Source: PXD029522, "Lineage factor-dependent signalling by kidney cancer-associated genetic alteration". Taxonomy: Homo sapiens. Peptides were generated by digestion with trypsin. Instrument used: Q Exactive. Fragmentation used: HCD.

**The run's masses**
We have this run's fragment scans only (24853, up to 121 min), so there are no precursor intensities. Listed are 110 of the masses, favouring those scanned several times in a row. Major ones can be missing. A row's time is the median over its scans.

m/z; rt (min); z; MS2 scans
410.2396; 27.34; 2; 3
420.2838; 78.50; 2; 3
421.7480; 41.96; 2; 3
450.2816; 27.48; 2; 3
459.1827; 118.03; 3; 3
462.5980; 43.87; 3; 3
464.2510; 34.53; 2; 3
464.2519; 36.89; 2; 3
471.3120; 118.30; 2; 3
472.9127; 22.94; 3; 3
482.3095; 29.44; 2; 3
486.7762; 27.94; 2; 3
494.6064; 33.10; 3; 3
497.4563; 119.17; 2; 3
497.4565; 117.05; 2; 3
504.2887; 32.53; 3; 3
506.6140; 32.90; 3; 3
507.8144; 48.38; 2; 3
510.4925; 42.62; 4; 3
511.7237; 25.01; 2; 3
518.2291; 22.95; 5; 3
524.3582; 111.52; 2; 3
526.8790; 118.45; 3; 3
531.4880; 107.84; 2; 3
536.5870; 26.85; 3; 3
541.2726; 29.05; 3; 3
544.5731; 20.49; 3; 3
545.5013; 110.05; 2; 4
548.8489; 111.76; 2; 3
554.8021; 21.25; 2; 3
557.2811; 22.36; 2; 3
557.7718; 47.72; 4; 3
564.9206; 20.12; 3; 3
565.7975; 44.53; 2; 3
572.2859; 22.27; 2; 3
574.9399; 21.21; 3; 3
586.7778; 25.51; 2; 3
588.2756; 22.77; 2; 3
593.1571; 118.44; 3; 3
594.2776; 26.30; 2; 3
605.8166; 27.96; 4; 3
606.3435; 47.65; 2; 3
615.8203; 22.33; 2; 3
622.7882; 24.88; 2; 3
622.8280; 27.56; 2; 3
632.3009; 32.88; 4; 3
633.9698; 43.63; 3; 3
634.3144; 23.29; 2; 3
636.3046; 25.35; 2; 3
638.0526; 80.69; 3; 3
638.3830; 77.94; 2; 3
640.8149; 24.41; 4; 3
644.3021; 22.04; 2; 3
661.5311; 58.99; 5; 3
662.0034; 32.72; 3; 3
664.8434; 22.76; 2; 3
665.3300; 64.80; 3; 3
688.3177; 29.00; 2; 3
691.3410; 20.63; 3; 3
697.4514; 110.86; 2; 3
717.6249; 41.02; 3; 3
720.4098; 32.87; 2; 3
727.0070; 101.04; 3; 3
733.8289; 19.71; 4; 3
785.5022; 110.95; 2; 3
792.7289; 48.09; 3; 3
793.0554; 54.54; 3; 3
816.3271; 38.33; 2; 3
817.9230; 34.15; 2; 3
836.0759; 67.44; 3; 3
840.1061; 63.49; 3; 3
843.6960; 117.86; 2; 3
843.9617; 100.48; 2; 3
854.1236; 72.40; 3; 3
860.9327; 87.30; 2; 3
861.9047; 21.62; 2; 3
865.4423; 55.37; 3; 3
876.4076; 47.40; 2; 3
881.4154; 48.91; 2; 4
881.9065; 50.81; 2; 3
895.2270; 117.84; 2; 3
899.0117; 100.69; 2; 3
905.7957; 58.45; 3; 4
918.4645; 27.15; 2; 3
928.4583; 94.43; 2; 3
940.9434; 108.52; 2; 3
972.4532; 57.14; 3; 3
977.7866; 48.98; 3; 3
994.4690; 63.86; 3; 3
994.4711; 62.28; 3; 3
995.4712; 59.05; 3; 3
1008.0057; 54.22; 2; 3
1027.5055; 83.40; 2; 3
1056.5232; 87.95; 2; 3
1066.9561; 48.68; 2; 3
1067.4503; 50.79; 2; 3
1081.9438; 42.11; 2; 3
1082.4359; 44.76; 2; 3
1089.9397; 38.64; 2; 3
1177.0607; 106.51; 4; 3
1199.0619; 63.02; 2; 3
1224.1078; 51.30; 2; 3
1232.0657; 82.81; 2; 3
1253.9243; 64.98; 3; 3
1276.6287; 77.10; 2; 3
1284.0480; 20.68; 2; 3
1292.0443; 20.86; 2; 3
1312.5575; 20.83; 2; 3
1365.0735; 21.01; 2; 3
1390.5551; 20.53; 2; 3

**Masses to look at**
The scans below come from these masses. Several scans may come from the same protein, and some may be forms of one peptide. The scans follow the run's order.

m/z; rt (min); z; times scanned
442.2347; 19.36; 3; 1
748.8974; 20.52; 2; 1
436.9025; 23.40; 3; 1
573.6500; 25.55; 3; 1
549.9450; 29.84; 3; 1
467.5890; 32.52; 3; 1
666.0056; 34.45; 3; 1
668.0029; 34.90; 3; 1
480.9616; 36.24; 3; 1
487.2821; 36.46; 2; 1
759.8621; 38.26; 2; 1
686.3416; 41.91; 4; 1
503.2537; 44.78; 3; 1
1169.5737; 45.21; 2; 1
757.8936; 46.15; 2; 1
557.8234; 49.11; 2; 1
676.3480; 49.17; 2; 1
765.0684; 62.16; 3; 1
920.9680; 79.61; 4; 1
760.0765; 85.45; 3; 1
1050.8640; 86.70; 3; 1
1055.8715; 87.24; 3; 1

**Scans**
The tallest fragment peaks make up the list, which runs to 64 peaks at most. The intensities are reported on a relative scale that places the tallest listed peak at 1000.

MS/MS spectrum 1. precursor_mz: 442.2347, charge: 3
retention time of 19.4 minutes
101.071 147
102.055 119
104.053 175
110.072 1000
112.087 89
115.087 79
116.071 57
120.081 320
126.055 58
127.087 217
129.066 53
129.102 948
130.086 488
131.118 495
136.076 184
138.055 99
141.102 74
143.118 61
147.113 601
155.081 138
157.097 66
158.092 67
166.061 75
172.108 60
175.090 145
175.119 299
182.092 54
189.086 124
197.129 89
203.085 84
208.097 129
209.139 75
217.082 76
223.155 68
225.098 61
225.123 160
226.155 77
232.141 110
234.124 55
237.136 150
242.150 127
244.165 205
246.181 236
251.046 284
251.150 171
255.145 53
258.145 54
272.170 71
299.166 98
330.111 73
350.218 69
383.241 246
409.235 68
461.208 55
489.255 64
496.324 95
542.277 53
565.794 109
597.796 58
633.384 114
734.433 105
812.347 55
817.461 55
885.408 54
Fragment assignments: 147.113 (y1 +K), 246.181 (y2 +V), 383.241 (y3 +H), 496.324 (y4 +L), 633.384 (y5 +H), 734.433 (y6 +T), 542.277 (y9²⁺ +AMM(ox)), 242.150 (b2 +LQ), 129.102 (y1-H2O), 130.086 (y1-NH3), 597.796 (y10-NH3²⁺), 225.123 (b2-NH3), 812.347 (b7-NH3), 350.218 (int(LHV)), 489.255 (int(THLH)), 101.071 (imm(Q)), 104.053 (imm(M)), 110.072 (imm(H))
Ranked matches:
1. LQAMM(ox)THLHVK (prob. 50%)
2. LQAM(ox)MTHLHVK (prob. 50%)
The fragments leave the site open.
From: Forkhead box protein P1 (FOXP1, Q9H334)

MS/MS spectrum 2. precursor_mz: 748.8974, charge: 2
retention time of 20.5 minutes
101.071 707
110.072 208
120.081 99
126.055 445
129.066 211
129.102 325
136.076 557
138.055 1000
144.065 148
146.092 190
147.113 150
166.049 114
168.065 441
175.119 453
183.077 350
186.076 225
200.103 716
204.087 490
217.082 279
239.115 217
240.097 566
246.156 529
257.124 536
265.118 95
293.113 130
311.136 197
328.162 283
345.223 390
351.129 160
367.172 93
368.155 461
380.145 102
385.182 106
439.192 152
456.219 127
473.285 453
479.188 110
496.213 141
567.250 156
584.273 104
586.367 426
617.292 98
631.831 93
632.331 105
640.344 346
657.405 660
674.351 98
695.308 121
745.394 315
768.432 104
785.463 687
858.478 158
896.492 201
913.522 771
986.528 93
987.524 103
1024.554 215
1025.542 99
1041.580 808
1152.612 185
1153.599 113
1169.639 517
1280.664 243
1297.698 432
Fragment assignments: 175.119 (y1 +R), 246.156 (y2 +A), 345.223 (y3 +V), 473.285 (y4 +Q), 586.367 (y5 +L), 657.405 (y6 +A), 785.463 (y7 +Q), 913.522 (y8 +Q), 1041.580 (y9 +Q), 1169.639 (y10 +Q), 1297.698 (y11 +Q), 200.103 (b2 +AQ), 328.162 (b3 +Q), 456.219 (b4 +Q), 584.273 (b5 +Q), 768.432 (y7-NH3), 896.492 (y8-NH3), 1024.554 (y9-NH3), 1152.612 (y10-NH3), 1280.664 (y11-NH3), 183.077 (b2-NH3), 311.136 (b3-NH3), 439.192 (b4-NH3), 567.250 (b5-NH3), 695.308 (b6-NH3), 257.124 (int(QQ)), 385.182 (int(QQQ)), 101.071 (imm(Q))
Ranked matches:
1. AQQQQQQALQVAR (prob. 99%)
From: Forkhead box protein P1 (FOXP1, Q9H334)

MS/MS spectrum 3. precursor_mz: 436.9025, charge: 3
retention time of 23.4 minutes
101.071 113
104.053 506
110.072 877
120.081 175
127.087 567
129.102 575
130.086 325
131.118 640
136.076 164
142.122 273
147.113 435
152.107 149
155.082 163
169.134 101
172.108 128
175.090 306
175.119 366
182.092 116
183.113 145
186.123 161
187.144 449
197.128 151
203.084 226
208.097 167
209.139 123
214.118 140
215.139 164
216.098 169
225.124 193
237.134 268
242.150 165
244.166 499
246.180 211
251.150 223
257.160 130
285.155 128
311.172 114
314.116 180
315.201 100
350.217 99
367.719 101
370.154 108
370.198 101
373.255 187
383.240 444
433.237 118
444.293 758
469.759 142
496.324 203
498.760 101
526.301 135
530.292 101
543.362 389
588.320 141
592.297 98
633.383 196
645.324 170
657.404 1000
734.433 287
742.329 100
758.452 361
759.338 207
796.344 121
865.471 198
Fragment assignments: 147.113 (y1 +K), 246.180 (y2 +V), 383.240 (y3 +H), 496.324 (y4 +L), 633.383 (y5 +H), 734.433 (y6 +T), 367.719 (y6²⁺), 865.471 (y7 +M), 433.237 (y7²⁺), 498.760 (y8²⁺ +M), 242.150 (b2 +LQ), 129.102 (y1-H2O), 130.086 (y1-NH3), 225.124 (b2-NH3), 796.344 (b7-NH3), 350.217 (int(LHV)), 370.154 (int(MTH)), 101.071 (imm(Q)), 104.053 (imm(M)), 110.072 (imm(H))
Ranked matches:
1. LQAMMTHLHVK (prob. 99%)
From: Forkhead box protein P1 (FOXP1, Q9H334)

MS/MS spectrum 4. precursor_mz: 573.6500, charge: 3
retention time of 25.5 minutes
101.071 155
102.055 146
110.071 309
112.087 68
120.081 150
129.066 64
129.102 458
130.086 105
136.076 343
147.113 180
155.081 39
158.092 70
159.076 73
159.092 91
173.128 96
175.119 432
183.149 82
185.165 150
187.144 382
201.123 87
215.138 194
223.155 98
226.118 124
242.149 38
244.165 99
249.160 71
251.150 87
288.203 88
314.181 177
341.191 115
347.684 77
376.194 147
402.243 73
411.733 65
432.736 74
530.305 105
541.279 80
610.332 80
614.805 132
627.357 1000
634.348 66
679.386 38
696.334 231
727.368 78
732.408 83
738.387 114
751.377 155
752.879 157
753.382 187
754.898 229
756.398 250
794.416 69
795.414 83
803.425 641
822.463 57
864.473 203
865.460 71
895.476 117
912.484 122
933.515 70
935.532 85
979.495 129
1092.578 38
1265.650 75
Fragment assignments: 175.119 (y1 +R), 288.203 (y2 +L), 402.243 (y3 +N), 530.305 (y4 +Q), 627.357 (y5 +P), 314.181 (y5²⁺), 756.398 (y6 +E), 912.484 (y8 +GV), 1265.650 (y12), 754.898 (y14²⁺ +SR), 803.425 (y15²⁺ +P), 679.386 (b7), 864.473 (b9 +QG), 432.736 (b9²⁺), 1092.578 (b11 +VE), 158.092 (y1-NH3), 610.332 (y5-NH3), 738.387 (y6-H2O), 794.416 (y15-H2O²⁺), 183.149 (a2), 129.066 (int(GA)), 155.081 (int(PG)), 226.118 (int(PQ)), 341.191 (int(PSR)), 101.071 (imm(Q)), 102.055 (imm(E)), 112.087 (imm(R-NH3))
Ranked matches:
1. LPSRPGAQGVEPQNLR (prob. 99%)
From: Transcriptional repressor p66-beta (GATAD2B, Q8WXI9)

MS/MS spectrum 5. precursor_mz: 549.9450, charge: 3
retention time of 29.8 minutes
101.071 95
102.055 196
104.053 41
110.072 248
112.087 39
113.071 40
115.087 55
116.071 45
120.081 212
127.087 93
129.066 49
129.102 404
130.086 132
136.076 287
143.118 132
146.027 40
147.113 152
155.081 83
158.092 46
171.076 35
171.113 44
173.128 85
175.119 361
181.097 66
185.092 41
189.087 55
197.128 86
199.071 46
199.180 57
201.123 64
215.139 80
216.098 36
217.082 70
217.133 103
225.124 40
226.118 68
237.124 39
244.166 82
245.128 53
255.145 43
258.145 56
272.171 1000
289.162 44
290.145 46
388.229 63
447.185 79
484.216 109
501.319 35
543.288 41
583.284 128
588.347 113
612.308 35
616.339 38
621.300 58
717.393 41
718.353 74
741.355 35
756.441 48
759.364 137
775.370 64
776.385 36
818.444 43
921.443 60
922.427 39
Fragment assignments: 175.119 (y1 +R), 272.171 (y2 +P), 621.300 (y5 +FSD), 718.353 (y6 +P), 775.370 (y7 +G), 543.288 (b6), 759.364 (b8 +SE), 158.092 (y1-NH3), 255.145 (y2-NH3), 612.308 (b7-H2O), 741.355 (b8-H2O), 216.098 (int(GAS)), 447.185 (int(PFSD)), 101.071 (imm(Q)), 102.055 (imm(E)), 112.087 (imm(R-NH3)), 120.081 (imm(F))
Ranked matches:
1. KSQAGASELGPFSDPR isolated at M+1 (prob. 90%)
From: Runt-related transcription factor 2 (RUNX2, Q13950)

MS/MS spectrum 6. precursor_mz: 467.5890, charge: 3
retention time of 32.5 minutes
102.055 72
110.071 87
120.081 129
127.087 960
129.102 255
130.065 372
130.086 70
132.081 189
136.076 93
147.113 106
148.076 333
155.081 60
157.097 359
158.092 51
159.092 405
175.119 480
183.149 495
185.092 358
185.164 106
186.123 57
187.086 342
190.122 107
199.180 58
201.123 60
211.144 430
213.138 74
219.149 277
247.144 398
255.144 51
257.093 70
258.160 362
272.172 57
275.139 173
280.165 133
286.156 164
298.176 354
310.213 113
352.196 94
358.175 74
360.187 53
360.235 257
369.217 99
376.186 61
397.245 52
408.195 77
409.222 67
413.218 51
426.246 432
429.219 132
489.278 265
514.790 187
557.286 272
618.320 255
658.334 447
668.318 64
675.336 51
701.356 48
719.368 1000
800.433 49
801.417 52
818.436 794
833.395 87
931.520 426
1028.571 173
Fragment assignments: 175.119 (y1 +R), 360.235 (y3 +GK), 489.278 (y4 +E), 618.320 (y5 +E), 719.368 (y6 +T), 360.187 (y6²⁺), 818.436 (y7 +V), 931.520 (y8 +L), 1028.571 (y9 +P), 514.790 (y9²⁺), 286.156 (b2 +VW), 158.092 (y1-NH3), 701.356 (y6-H2O), 800.433 (y7-H2O), 801.417 (y7-NH3), 258.160 (a2), 280.165 (int(SPL-H2O)), 298.176 (int(SPL)), 310.213 (int(PLV)), 397.245 (int(SPLV)), 102.055 (imm(E)), 159.092 (imm(W))
Ranked matches:
1. VWSPLVTEEGKR (prob. 99%)
From: PDZ and LIM domain protein 1 (PDLIM1, O00151)

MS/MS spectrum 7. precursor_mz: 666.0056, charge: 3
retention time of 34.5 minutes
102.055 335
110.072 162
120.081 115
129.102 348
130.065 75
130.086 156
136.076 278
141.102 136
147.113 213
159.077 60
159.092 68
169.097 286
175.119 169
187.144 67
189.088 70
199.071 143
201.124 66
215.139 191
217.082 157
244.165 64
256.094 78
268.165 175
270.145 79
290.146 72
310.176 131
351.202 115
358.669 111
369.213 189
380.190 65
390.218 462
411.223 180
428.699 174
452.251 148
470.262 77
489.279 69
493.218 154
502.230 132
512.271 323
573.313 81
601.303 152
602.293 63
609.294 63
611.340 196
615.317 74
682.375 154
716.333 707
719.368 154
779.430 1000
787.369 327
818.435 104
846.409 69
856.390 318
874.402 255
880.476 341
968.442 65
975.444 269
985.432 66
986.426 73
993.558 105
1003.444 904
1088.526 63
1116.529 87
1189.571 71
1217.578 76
Fragment assignments: nothing assigned
Ranked matches: none found

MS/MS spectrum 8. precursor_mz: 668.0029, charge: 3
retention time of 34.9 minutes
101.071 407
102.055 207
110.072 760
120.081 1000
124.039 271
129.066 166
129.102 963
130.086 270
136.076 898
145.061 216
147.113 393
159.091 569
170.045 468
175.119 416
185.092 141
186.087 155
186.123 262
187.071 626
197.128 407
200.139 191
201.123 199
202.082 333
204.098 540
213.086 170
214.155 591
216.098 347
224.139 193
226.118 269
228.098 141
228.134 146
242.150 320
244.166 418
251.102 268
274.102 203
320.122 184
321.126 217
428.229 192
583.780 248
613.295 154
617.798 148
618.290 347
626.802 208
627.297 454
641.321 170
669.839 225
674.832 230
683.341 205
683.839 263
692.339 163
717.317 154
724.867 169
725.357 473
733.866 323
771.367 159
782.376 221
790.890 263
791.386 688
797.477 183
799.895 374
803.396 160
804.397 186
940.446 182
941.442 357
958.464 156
Fragment assignments: 204.098 (y2 +NA), 242.150 (b2 +QL), 428.229 (b3 +W), 958.464 (b7), 799.895 (b13²⁺), 186.087 (y2-H2O), 187.071 (y2-NH3), 274.102 (y3-NH3), 224.139 (b2-H2O), 803.396 (b6-H2O), 940.446 (b7-H2O), 941.442 (b7-NH3), 583.780 (b9-NH3²⁺), 626.802 (b10-H2O²⁺), 627.297 (b10-NH3²⁺), 683.341 (b11-H2O²⁺), 683.839 (b11-NH3²⁺), 733.866 (b12-H2O²⁺), 790.890 (b13-H2O²⁺), 791.386 (b13-NH3²⁺), 101.071 (a1), 214.155 (a2), 200.139 (int(NL-CO)), 201.123 (int(SI)), 202.082 (int(SN)), 216.098 (int(QS)), 226.118 (int(PQ)), 228.134 (int(NL)), 641.321 (int(PQSITN)), 110.072 (imm(H)), 159.091 (imm(W))
Ranked matches:
1. QLWQQHHPQSITNLSNA (prob. 90%)
From: Protein strawberry notch homolog 1 (SBNO1, A3KN83)

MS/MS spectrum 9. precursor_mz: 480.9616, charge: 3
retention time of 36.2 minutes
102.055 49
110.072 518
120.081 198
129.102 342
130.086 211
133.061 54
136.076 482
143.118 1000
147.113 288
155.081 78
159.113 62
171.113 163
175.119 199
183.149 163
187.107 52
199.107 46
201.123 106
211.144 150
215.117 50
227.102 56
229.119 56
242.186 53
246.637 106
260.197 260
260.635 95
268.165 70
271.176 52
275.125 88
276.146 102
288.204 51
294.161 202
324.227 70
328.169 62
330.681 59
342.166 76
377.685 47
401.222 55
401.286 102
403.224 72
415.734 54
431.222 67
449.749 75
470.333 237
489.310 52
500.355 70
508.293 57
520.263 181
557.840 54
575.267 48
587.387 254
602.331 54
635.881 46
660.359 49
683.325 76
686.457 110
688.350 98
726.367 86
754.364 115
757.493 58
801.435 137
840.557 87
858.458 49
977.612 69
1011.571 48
Fragment assignments: 147.113 (y1 +K), 260.197 (y2 +L), 470.333 (y4 +PI), 840.557 (y8), 977.612 (y9 +H), 489.310 (y9²⁺), 557.840 (y10²⁺ +H), 635.881 (y12²⁺ +GV), 171.113 (b2 +GL), 688.350 (b7), 858.458 (b9 +GI), 129.102 (y1-H2O), 130.086 (y1-NH3), 242.186 (y2-H2O), 143.118 (a2), 660.359 (a7), 324.227 (int(ILP)), 110.072 (imm(H))
Ranked matches:
1. GLGVHHSGILPILK (prob. 98%)
From: Superkiller complex protein 2 (SKIC2, Q15477)
Apparently also in the isolation window: RHPEYAVSVLLR, charge 3, m/z 480.61; its peaks: 175.119 (y1), 288.204 (y2), 401.286 (y3), 500.355 (y4), 520.263 (b4), 587.387 (y5), 683.325 (b5), 686.457 (y6), 754.364 (b6), 757.493 (y7)

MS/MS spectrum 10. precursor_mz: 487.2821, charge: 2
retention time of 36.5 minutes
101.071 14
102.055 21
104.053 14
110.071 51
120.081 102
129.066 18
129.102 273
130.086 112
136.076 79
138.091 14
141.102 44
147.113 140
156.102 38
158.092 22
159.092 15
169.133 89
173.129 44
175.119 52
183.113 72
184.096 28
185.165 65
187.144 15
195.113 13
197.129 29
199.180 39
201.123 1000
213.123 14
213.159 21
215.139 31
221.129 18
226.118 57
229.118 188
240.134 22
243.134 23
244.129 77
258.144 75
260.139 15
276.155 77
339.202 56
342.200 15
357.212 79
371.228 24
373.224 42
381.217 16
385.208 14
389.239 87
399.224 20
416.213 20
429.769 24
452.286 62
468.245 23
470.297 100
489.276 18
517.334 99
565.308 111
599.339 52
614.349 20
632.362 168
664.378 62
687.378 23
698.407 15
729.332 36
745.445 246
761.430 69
Fragment assignments: 147.113 (y1 +K), 276.155 (y2 +E), 389.239 (y3 +L), 517.334 (y4 +K), 632.362 (y5 +D), 745.445 (y6 +L), 373.224 (y6²⁺), 429.769 (y7²⁺ +L), 229.118 (b2 +DL), 342.200 (b3 +L), 698.407 (b6 +DKL), 129.102 (y1-H2O), 130.086 (y1-NH3), 258.144 (y2-H2O), 371.228 (y3-H2O), 614.349 (y5-H2O), 201.123 (a2), 215.139 (int(LE-CO)), 243.134 (int(LE)), 244.129 (int(DK)), 357.212 (int(LDK)), 470.297 (int(LLDK)), 102.055 (imm(E))
Ranked matches:
1. DLLDKLEK (prob. 99%)
From: Protein strawberry notch homolog 1 (SBNO1, A3KN83)

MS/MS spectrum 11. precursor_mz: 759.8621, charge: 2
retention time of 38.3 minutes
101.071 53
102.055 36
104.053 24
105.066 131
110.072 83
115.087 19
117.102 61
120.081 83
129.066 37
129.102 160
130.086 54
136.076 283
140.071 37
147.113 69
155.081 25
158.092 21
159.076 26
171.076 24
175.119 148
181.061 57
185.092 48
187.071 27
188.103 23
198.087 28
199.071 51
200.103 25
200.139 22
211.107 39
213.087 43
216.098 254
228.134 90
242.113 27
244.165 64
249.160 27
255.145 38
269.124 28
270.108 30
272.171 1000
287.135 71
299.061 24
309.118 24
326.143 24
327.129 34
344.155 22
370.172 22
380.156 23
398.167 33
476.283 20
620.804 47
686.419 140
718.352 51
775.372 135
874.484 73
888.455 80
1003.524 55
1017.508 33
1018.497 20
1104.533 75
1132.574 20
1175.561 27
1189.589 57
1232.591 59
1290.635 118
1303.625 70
Fragment assignments: 175.119 (y1 +R), 272.171 (y2 +P), 718.352 (y6), 775.372 (y7 +G), 888.455 (y8 +L), 1017.508 (y9 +E), 1104.533 (y10 +S), 1175.561 (y11 +A), 1232.591 (y12 +G), 1303.625 (y13 +A), 216.098 (b2 +SQ), 287.135 (b3 +A), 344.155 (b4 +G), 158.092 (y1-NH3), 255.145 (y2-NH3), 370.172 (y3-NH3), 198.087 (b2-H2O), 199.071 (b2-NH3), 269.124 (b3-H2O), 270.108 (b3-NH3), 326.143 (b4-H2O), 327.129 (b4-NH3), 398.167 (b5-NH3), 188.103 (a2), 129.066 (int(AG)), 155.081 (int(GP)), 159.076 (int(AS)), 185.092 (int(DP-CO)), 200.103 (int(QA)), 213.087 (int(DP)), 101.071 (imm(Q)), 102.055 (imm(E)), 120.081 (imm(F))
Ranked matches:
1. SQAGASELGPFSDPR (prob. 99%)
From: Runt-related transcription factor 2 (RUNX2, Q13950)

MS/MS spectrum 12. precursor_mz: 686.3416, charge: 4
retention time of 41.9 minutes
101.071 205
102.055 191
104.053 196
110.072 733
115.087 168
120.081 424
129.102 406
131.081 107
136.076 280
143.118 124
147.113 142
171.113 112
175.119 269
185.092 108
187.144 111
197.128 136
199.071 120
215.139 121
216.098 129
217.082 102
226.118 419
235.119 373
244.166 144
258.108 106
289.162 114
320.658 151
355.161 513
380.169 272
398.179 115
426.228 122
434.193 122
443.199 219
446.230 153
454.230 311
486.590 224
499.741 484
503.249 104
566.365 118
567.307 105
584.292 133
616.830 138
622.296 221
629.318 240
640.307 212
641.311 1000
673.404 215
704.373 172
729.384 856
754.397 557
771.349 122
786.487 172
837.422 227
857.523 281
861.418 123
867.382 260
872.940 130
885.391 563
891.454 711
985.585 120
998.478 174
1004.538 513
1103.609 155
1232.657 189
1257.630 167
Fragment assignments: 175.119 (y1 +R), 289.162 (y2 +N), 584.292 (y5 +SAH), 641.311 (y6 +G), 754.397 (y7 +I), 891.454 (y8 +H), 446.230 (y8²⁺), 1004.538 (y9 +L), 1103.609 (y10 +V), 1232.657 (y11 +E), 616.830 (y11²⁺), 729.384 (y13²⁺ +PQ), 486.590 (y13³⁺), 837.422 (y15²⁺ +SE), 872.940 (y16²⁺ +A), 235.119 (b2 +HP), 398.179 (b3 +Y), 640.307 (b4 +K(glut)), 320.658 (b4²⁺), 771.349 (b5 +M), 885.391 (b6 +N), 443.199 (b6²⁺), 998.478 (b7 +L), 499.741 (b7²⁺), 380.169 (b3-H2O), 622.296 (b4-H2O), 867.382 (b6-H2O), 434.193 (b6-H2O²⁺), 143.118 (int(IG-CO)), 171.113 (int(IG)), 199.071 (int(SE-H2O)), 216.098 (int(GSA)), 217.082 (int(SE)), 226.118 (int(PQ)), 258.108 (int(QE)), 355.161 (int(EPQ)), 454.230 (int(PQEV)), 503.249 (int(PYK(glut))), 704.373 (int(PQEVLH)), 861.418 (int(PYK(glut)MNL)), 101.071 (imm(Q)), 102.055 (imm(E)), 104.053 (imm(M)), 110.072 (imm(H)), 136.076 (imm(Y))
Ranked matches:
1. HPYK(glut)MNLASEPQEVLHIGSAHNR (prob. 90%)
From: PDZ and LIM domain protein 1 (PDLIM1, O00151)

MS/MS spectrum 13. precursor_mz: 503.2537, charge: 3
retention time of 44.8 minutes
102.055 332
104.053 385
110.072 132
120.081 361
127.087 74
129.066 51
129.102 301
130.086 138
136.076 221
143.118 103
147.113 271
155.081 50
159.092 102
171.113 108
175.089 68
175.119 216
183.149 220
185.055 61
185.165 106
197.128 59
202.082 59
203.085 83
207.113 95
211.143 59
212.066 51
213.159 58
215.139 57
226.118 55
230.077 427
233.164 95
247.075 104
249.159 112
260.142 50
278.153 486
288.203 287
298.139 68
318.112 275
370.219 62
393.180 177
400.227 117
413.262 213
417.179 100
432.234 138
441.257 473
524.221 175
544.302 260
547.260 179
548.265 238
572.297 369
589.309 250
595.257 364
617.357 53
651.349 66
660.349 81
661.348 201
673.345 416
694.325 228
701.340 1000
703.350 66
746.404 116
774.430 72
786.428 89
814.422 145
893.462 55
Fragment assignments: 147.113 (y1 +K), 278.153 (y2 +M), 393.180 (y3 +D), 524.221 (y4 +M), 595.257 (y5 +A), 694.325 (y6 +V), 370.219 (b4), 441.257 (b5 +A), 572.297 (b6 +M), 701.340 (b7 +E), 814.422 (b8 +I), 129.102 (y1-H2O), 130.086 (y1-NH3), 260.142 (y2-H2O), 413.262 (a5), 544.302 (a6), 673.345 (a7), 786.428 (a8), 318.112 (int(AMD)), 417.179 (int(VAMD)), 102.055 (imm(E)), 104.053 (imm(M))
Ranked matches:
1. RGVGAMEIVAMDMK (prob. 99%)
From: Protein strawberry notch homolog 1 (SBNO1, A3KN83) (or a close relative)

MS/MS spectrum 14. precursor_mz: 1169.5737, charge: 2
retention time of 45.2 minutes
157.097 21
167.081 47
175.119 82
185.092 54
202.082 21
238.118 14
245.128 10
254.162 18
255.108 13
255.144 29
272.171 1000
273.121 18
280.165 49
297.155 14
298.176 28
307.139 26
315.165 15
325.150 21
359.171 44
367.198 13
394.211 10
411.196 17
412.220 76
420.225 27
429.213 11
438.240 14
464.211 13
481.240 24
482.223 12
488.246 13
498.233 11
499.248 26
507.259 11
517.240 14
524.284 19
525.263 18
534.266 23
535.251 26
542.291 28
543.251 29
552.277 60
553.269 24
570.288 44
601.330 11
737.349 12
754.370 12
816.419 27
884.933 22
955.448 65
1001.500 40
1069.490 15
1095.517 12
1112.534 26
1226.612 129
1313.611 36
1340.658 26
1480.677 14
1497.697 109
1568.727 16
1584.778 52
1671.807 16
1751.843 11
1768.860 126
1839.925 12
Fragment assignments: 175.119 (y1 +R), 272.171 (y2 +P), 488.246 (y4 +TD), 601.330 (y5 +I), 816.419 (y7 +SQ), 1001.500 (y9 +GQ), 1226.612 (y11 +PQ), 1340.658 (y12 +N), 1584.778 (y14 +PF), 1671.807 (y15 +S), 1768.860 (y16 +P), 884.933 (y16²⁺), 185.092 (b2 +PS), 298.176 (b3 +L), 412.220 (b4 +N), 499.248 (b5 +S), 570.288 (b6 +A), 754.370 (b8 +PS), 1112.534 (b11 +PFN), 254.162 (y2-H2O), 255.144 (y2-NH3), 1751.843 (y16-NH3), 955.448 (y18-NH3²⁺), 167.081 (b2-H2O), 280.165 (b3-H2O), 394.211 (b4-H2O), 481.240 (b5-H2O), 482.223 (b5-NH3), 552.277 (b6-H2O), 737.349 (b8-NH3), 1095.517 (b11-NH3), 157.097 (a2), 542.291 (a6), 202.082 (int(NS)), 245.128 (int(PF)), 255.108 (int(NSA-H2O)), 273.121 (int(NSA)), 297.155 (int(SLN-H2O)), 315.165 (int(SLN)), 359.171 (int(PFN)), 411.196 (int(PQGQ)), 429.213 (int(PSPF)), 498.233 (int(PQGQS))
Ranked matches:
1. PSLNSAPSPFNPQGQSQITDPR (prob. 99%)
From: Runt-related transcription factor 2 (RUNX2, Q13950)

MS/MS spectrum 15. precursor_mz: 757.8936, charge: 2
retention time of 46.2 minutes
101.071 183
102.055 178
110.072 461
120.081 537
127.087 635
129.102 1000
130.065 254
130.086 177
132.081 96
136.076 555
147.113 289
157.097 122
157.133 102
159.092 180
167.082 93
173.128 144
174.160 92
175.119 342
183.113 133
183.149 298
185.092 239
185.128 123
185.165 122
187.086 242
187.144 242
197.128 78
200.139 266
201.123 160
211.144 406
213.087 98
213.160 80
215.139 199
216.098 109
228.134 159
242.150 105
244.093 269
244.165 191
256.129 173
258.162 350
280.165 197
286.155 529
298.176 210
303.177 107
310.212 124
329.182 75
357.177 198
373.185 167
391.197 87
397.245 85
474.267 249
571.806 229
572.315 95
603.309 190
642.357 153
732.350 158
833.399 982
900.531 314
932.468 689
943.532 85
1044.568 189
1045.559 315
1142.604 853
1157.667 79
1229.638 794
Compared with scan 6, the neutral mass is about 114.03 Da heavier. Recurring here: scan 6's b2 and y1. Shifted by that mass: that scan's y3 to 474.267, y4 to 603.309, y5 to 732.350, y6 to 833.399, y7 to 932.468.
Fragment assignments: 175.119 (y1 +R), 474.267 (y3 +GK(glut)), 603.309 (y4 +E), 732.350 (y5 +E), 833.399 (y6 +T), 932.468 (y7 +V), 1045.559 (y8 +L), 1142.604 (y9 +P), 571.806 (y9²⁺), 1229.638 (y10 +S), 286.155 (b2 +VW), 373.185 (b3 +S), 258.162 (a2), 280.165 (int(SPL-H2O)), 298.176 (int(SPL)), 310.212 (int(PLV)), 397.245 (int(SPLV)), 102.055 (imm(E)), 159.092 (imm(W))
Ranked matches:
1. VWSPLVTEEGK(glut)R (prob. 90%)
From: PDZ and LIM domain protein 1 (PDLIM1, O00151)

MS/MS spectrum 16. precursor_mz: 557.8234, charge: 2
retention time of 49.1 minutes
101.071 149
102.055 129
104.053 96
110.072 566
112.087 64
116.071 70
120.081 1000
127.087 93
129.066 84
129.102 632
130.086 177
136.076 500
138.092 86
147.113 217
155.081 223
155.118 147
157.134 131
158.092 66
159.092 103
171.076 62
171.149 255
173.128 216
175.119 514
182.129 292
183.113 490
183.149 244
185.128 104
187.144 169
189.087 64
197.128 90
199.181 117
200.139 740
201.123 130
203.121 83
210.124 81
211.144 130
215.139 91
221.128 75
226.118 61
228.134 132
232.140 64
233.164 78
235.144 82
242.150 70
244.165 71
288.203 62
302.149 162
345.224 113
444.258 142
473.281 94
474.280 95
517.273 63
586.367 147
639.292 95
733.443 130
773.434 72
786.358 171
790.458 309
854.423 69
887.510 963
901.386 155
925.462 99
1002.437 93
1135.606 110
Fragment assignments: 175.119 (y1 +R), 232.140 (y2 +G), 345.224 (y3 +L), 473.281 (y4 +Q), 586.367 (y5 +L), 790.458 (y7 +GF), 887.510 (y8 +P), 444.258 (y8²⁺), 228.134 (b2 +QV), 158.092 (y1-NH3), 773.434 (y7-NH3), 210.124 (b2-H2O), 101.071 (a1), 200.139 (a2), 302.149 (int(PGF)), 112.087 (imm(R-NH3)), 120.081 (imm(F))
Ranked matches:
1. QVPGFLQLGR (prob. 99%)
From: Oxysterols receptor LXR-beta (NR1H2, P55055)
Apparently also in the isolation window: ITDFGEFMR, charge 2, m/z 558.26; its peaks: 215.139 (b2), 639.292 (y5), 786.358 (y6), 901.386 (y7), 1002.437 (y8)

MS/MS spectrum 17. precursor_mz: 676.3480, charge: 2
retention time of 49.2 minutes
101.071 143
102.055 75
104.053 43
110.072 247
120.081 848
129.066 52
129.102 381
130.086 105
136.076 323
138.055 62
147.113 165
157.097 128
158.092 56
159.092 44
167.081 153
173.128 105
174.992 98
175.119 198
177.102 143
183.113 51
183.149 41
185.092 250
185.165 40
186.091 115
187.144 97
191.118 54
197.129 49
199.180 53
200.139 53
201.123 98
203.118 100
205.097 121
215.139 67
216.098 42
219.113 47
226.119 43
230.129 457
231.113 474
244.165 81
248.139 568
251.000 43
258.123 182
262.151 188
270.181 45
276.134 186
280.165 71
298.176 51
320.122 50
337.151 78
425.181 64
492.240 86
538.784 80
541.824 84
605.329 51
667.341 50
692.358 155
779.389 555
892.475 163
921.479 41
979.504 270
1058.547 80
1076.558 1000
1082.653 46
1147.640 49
Fragment assignments: 175.119 (y1 +R), 262.151 (y2 +S), 492.240 (y4 +TE), 605.329 (y5 +L), 692.358 (y6 +S), 779.389 (y7 +S), 892.475 (y8 +I), 979.504 (y9 +S), 1076.558 (y10 +P), 538.784 (y10²⁺), 276.134 (b2 +QF), 158.092 (y1-NH3), 1058.547 (y10-H2O), 258.123 (b2-H2O), 101.071 (a1), 248.139 (a2), 667.341 (prec-H2O²⁺), 157.097 (int(PS-CO)), 167.081 (int(PS-H2O)), 173.128 (int(SI-CO)), 183.113 (int(SI-H2O)), 185.092 (int(PS)), 187.144 (int(LT-CO)), 197.129 (int(LT-H2O)), 201.123 (int(SI)), 215.139 (int(LT)), 280.165 (int(PSI-H2O)), 298.176 (int(PSI)), 102.055 (imm(E)), 120.081 (imm(F))
Ranked matches:
1. QFPSISSLTESR (prob. 99%)
From: Runt-related transcription factor 2 (RUNX2, Q13950)

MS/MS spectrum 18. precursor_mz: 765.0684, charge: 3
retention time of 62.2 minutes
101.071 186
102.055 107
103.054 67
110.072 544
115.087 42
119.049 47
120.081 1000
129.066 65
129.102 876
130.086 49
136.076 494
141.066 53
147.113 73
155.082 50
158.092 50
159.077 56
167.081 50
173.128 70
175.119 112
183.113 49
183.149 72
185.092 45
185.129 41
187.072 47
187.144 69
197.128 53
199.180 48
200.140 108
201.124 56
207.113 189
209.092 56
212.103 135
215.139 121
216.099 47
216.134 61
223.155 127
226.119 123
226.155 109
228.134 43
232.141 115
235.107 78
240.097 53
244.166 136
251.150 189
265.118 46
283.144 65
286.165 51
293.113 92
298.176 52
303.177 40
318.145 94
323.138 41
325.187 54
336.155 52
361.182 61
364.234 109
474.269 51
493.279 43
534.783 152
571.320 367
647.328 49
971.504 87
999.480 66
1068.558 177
Fragment assignments: 175.119 (y1 +R), 647.328 (y5), 971.504 (y8 +PQV), 1068.558 (y9 +P), 534.783 (y9²⁺), 235.107 (b2 +SF), 336.155 (b3 +T), 158.092 (y1-NH3), 318.145 (b3-H2O), 207.113 (a2), 325.187 (int(PQV)), 493.279 (int(PPQVA)), 101.071 (imm(Q)), 110.072 (imm(H)), 120.081 (imm(F)), 136.076 (imm(Y))
Ranked matches:
1. SFTLTITVFTNPPQVATYHR (prob. 90%)
From: Runt-related transcription factor 2 (RUNX2, Q13950) (or a close relative)

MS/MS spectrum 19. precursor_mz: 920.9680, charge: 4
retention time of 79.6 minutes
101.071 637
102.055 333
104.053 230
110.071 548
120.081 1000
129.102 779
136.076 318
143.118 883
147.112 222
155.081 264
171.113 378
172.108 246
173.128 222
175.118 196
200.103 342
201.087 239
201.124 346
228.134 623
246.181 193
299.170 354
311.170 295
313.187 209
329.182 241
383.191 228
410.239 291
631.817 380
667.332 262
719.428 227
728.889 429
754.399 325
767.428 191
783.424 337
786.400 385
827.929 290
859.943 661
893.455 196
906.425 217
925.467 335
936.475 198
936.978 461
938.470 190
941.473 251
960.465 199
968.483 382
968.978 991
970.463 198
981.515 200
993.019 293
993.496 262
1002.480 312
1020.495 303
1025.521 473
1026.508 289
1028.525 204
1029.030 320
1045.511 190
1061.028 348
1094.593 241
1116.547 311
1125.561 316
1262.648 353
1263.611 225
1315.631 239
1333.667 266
Fragment assignments: 147.112 (y1 +K), 246.181 (y2 +V), 783.424 (y6), 1045.511 (y8 +FD), 728.889 (y12²⁺), 786.400 (y13²⁺ +N(deam)), 859.943 (y14²⁺ +F), 925.467 (y15²⁺ +M), 968.978 (y16²⁺ +S), 1025.521 (y17²⁺ +I), 1061.028 (y18²⁺ +A), 171.113 (b2 +GI), 228.134 (b3 +G), 329.182 (b4 +T), 1020.495 (b10), 1262.648 (b12 +IE), 1333.667 (b13 +A), 129.102 (y1-H2O), 719.428 (y6-CH4SO), 754.399 (y13-CH4SO²⁺), 893.455 (y15-CH4SO²⁺), 936.978 (y16-CH4SO²⁺), 960.465 (y16-NH3²⁺), 1029.030 (y18-CH4SO²⁺), 311.170 (b4-H2O), 410.239 (b5-H2O), 1002.480 (b10-H2O), 1116.547 (b11-NH3), 1315.631 (b13-H2O), 143.118 (a2), 172.108 (int(QA-CO)), 173.128 (int(TV-CO)), 200.103 (int(QA)), 201.087 (int(EA)), 201.124 (int(TV)), 299.170 (int(AVQ)), 313.187 (int(QAI)), 101.071 (imm(Q)), 102.055 (imm(E)), 104.053 (imm(M)), 110.071 (imm(H)), 120.081 (imm(F))
Ranked matches:
1. GIGTVTFEQSIEAVQAISMFN(deam)GQLLFDRPM(ox)HVK (prob. 95%)
From: Heterogeneous nuclear ribonucleoprotein M (HNRNPM, P52272)

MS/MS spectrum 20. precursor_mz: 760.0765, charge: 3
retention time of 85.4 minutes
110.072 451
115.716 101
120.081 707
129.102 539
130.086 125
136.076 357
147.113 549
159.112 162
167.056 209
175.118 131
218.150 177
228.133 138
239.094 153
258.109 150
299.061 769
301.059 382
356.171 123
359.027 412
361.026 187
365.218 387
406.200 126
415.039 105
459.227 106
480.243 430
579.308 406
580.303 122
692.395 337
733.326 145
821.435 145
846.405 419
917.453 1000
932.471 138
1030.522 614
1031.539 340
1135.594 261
Fragment assignments: 147.113 (y1 +K), 218.150 (y2 +A), 365.218 (y3 +F), 480.243 (y4 +D), 579.308 (y5 +V), 692.395 (y6 +I), 821.435 (y7 +E), 1135.594 (y10 +SVQ), 356.171 (b3 +FAH), 733.326 (b6 +FTE), 846.405 (b7 +L), 917.453 (b8 +A), 459.227 (b8²⁺), 1030.522 (b9 +I), 129.102 (y1-H2O), 130.086 (y1-NH3), 932.471 (y8-NH3), 1031.539 (y9-NH3), 228.133 (int(VQ)), 258.109 (int(QE)), 110.072 (imm(H)), 120.081 (imm(F))
Ranked matches:
1. FAHFTELAIISVQEIVDFAK (prob. 99%)
From: Oxysterols receptor LXR-beta (NR1H2, P55055)

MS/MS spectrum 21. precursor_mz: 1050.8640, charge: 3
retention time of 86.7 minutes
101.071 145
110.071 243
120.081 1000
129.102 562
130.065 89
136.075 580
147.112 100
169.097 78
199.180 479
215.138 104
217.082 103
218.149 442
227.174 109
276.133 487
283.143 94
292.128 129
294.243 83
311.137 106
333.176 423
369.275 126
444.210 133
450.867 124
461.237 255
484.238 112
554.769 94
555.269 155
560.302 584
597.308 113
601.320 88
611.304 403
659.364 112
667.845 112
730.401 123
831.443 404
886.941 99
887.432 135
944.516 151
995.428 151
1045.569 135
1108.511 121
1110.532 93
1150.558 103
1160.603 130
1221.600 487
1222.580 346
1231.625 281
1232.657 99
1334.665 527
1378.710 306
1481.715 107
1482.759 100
Fragment assignments: 147.112 (y1 +K), 218.149 (y2 +A), 333.176 (y3 +N(deam)), 461.237 (y4 +Q), 560.302 (y5 +V), 659.364 (y6 +V), 730.401 (y7 +A), 831.443 (y8 +T), 1045.569 (y10 +TL), 1160.603 (y11 +D), 1231.625 (y12 +A), 1378.710 (y13 +F), 227.174 (b2 +IL), 1150.558 (b10), 1221.600 (b11 +A), 611.304 (b11²⁺), 1334.665 (b12 +L), 667.845 (b12²⁺), 886.941 (b15²⁺ +FQY), 129.102 (y1-H2O), 444.210 (y4-NH3), 199.180 (a2), 215.138 (int(TL)), 217.082 (int(DT)), 276.133 (int(FQ)), 283.143 (int(YF-CO)), 292.128 (int(QY)), 311.137 (int(YF)), 101.071 (imm(Q)), 110.071 (imm(H)), 120.081 (imm(F)), 136.075 (imm(Y))
Ranked matches:
1. ILGMEVHQQNALFQYFADTLTAVVQN(deam)AK (prob. 99%)
From: Protein strawberry notch homolog 1 (SBNO1, A3KN83)

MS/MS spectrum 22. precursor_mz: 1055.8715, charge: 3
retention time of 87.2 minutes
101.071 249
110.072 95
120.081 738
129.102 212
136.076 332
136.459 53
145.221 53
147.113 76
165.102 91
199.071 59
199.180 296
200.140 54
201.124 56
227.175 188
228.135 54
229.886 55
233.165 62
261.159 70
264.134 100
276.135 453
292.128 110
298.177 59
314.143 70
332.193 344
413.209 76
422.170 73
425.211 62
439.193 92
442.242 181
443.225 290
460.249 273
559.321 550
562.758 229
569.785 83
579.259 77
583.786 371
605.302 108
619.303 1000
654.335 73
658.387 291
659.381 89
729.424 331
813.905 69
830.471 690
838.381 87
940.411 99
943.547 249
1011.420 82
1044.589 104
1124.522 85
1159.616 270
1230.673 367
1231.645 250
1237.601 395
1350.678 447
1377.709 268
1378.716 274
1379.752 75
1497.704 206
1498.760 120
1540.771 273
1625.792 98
Fragment assignments: 147.113 (y1 +K), 332.193 (y3 +NA), 460.249 (y4 +Q), 559.321 (y5 +V), 658.387 (y6 +V), 729.424 (y7 +A), 830.471 (y8 +T), 943.547 (y9 +L), 1044.589 (y10 +T), 1159.616 (y11 +D), 1230.673 (y12 +A), 1540.771 (y14 +YF), 227.175 (b2 +IL), 583.786 (b10²⁺), 1237.601 (b11 +A), 619.303 (b11²⁺), 1350.678 (b12 +L), 1625.792 (b14 +FQ), 129.102 (y1-H2O), 200.140 (y2-H2O), 201.124 (y2-NH3), 442.242 (y4-H2O), 443.225 (y4-NH3), 199.180 (a2), 228.135 (int(VQ)), 233.165 (int(LF-CO)), 261.159 (int(LF)), 264.134 (int(QY-CO)), 276.135 (int(FQ)), 292.128 (int(QY)), 314.143 (int(QNA)), 439.193 (int(FQY)), 101.071 (imm(Q)), 110.072 (imm(H)), 120.081 (imm(F)), 136.076 (imm(Y))
Ranked matches:
1. ILGM(ox)EVHQQNALFQYFADTLTAVVQNAK (prob. 98%)
From: Protein strawberry notch homolog 1 (SBNO1, A3KN83)

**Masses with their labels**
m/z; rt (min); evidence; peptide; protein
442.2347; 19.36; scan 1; LQAMM(ox)THLHVK (site uncertain); FOXP1
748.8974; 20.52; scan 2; AQQQQQQALQVAR; FOXP1
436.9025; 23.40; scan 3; LQAMMTHLHVK; FOXP1
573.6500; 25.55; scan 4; LPSRPGAQGVEPQNLR; GATAD2B
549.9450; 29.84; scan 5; KSQAGASELGPFSDPR isolated at M+1; RUNX2
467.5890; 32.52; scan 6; VWSPLVTEEGKR; PDLIM1
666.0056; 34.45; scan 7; unknown; -
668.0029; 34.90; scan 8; QLWQQHHPQSITNLSNA; SBNO1
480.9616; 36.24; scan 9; GLGVHHSGILPILK; SKIC2
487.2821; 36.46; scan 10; DLLDKLEK; SBNO1
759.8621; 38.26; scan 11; SQAGASELGPFSDPR; RUNX2
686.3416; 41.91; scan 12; HPYK(glut)MNLASEPQEVLHIGSAHNR; PDLIM1
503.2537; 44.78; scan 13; RGVGAMEIVAMDMK; SBNO1 (or a close relative)
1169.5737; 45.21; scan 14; PSLNSAPSPFNPQGQSQITDPR; RUNX2
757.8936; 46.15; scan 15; VWSPLVTEEGK(glut)R; PDLIM1
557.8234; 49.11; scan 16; QVPGFLQLGR; NR1H2
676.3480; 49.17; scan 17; QFPSISSLTESR; RUNX2
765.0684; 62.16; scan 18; SFTLTITVFTNPPQVATYHR; RUNX2 (or a close relative)
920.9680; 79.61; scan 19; GIGTVTFEQSIEAVQAISMFN(deam)GQLLFDRPM(ox)HVK; HNRNPM
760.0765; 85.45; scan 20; FAHFTELAIISVQEIVDFAK; NR1H2
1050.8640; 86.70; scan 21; ILGMEVHQQNALFQYFADTLTAVVQN(deam)AK; SBNO1
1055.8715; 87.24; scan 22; ILGM(ox)EVHQQNALFQYFADTLTAVVQNAK; SBNO1

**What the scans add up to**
- Scans 1, 2 and 3: 2 peptides of Forkhead box protein P1 (FOXP1, Q9H334). These scans cover residues 54-66 and 362-372 of its 677 residues.
- Scans 5, 11, 14, 17 and 18: 5 peptides of Runt-related transcription factor 2 (RUNX2, Q13950). These scans cover residues 196-215, 268-289 and 359-386 of its 521 residues. 1 of the peptides could also come from a close relative.
- Scans 6, 12 and 15: 2 peptides of PDZ and LIM domain protein 1 (PDLIM1, O00151). These scans cover residues 88-122 of its 329 residues.
- Scans 8, 10, 13, 21 and 22: 4 peptides of Protein strawberry notch homolog 1 (SBNO1, A3KN83). These scans cover residues 513-526, 857-864, 1110-1137 and 1377-1393 of its 1393 residues. 1 of the peptides could also come from a close relative.
- Scans 16 and 20: 2 peptides of Oxysterols receptor LXR-beta (NR1H2, P55055). These scans cover residues 267-296 of its 460 residues.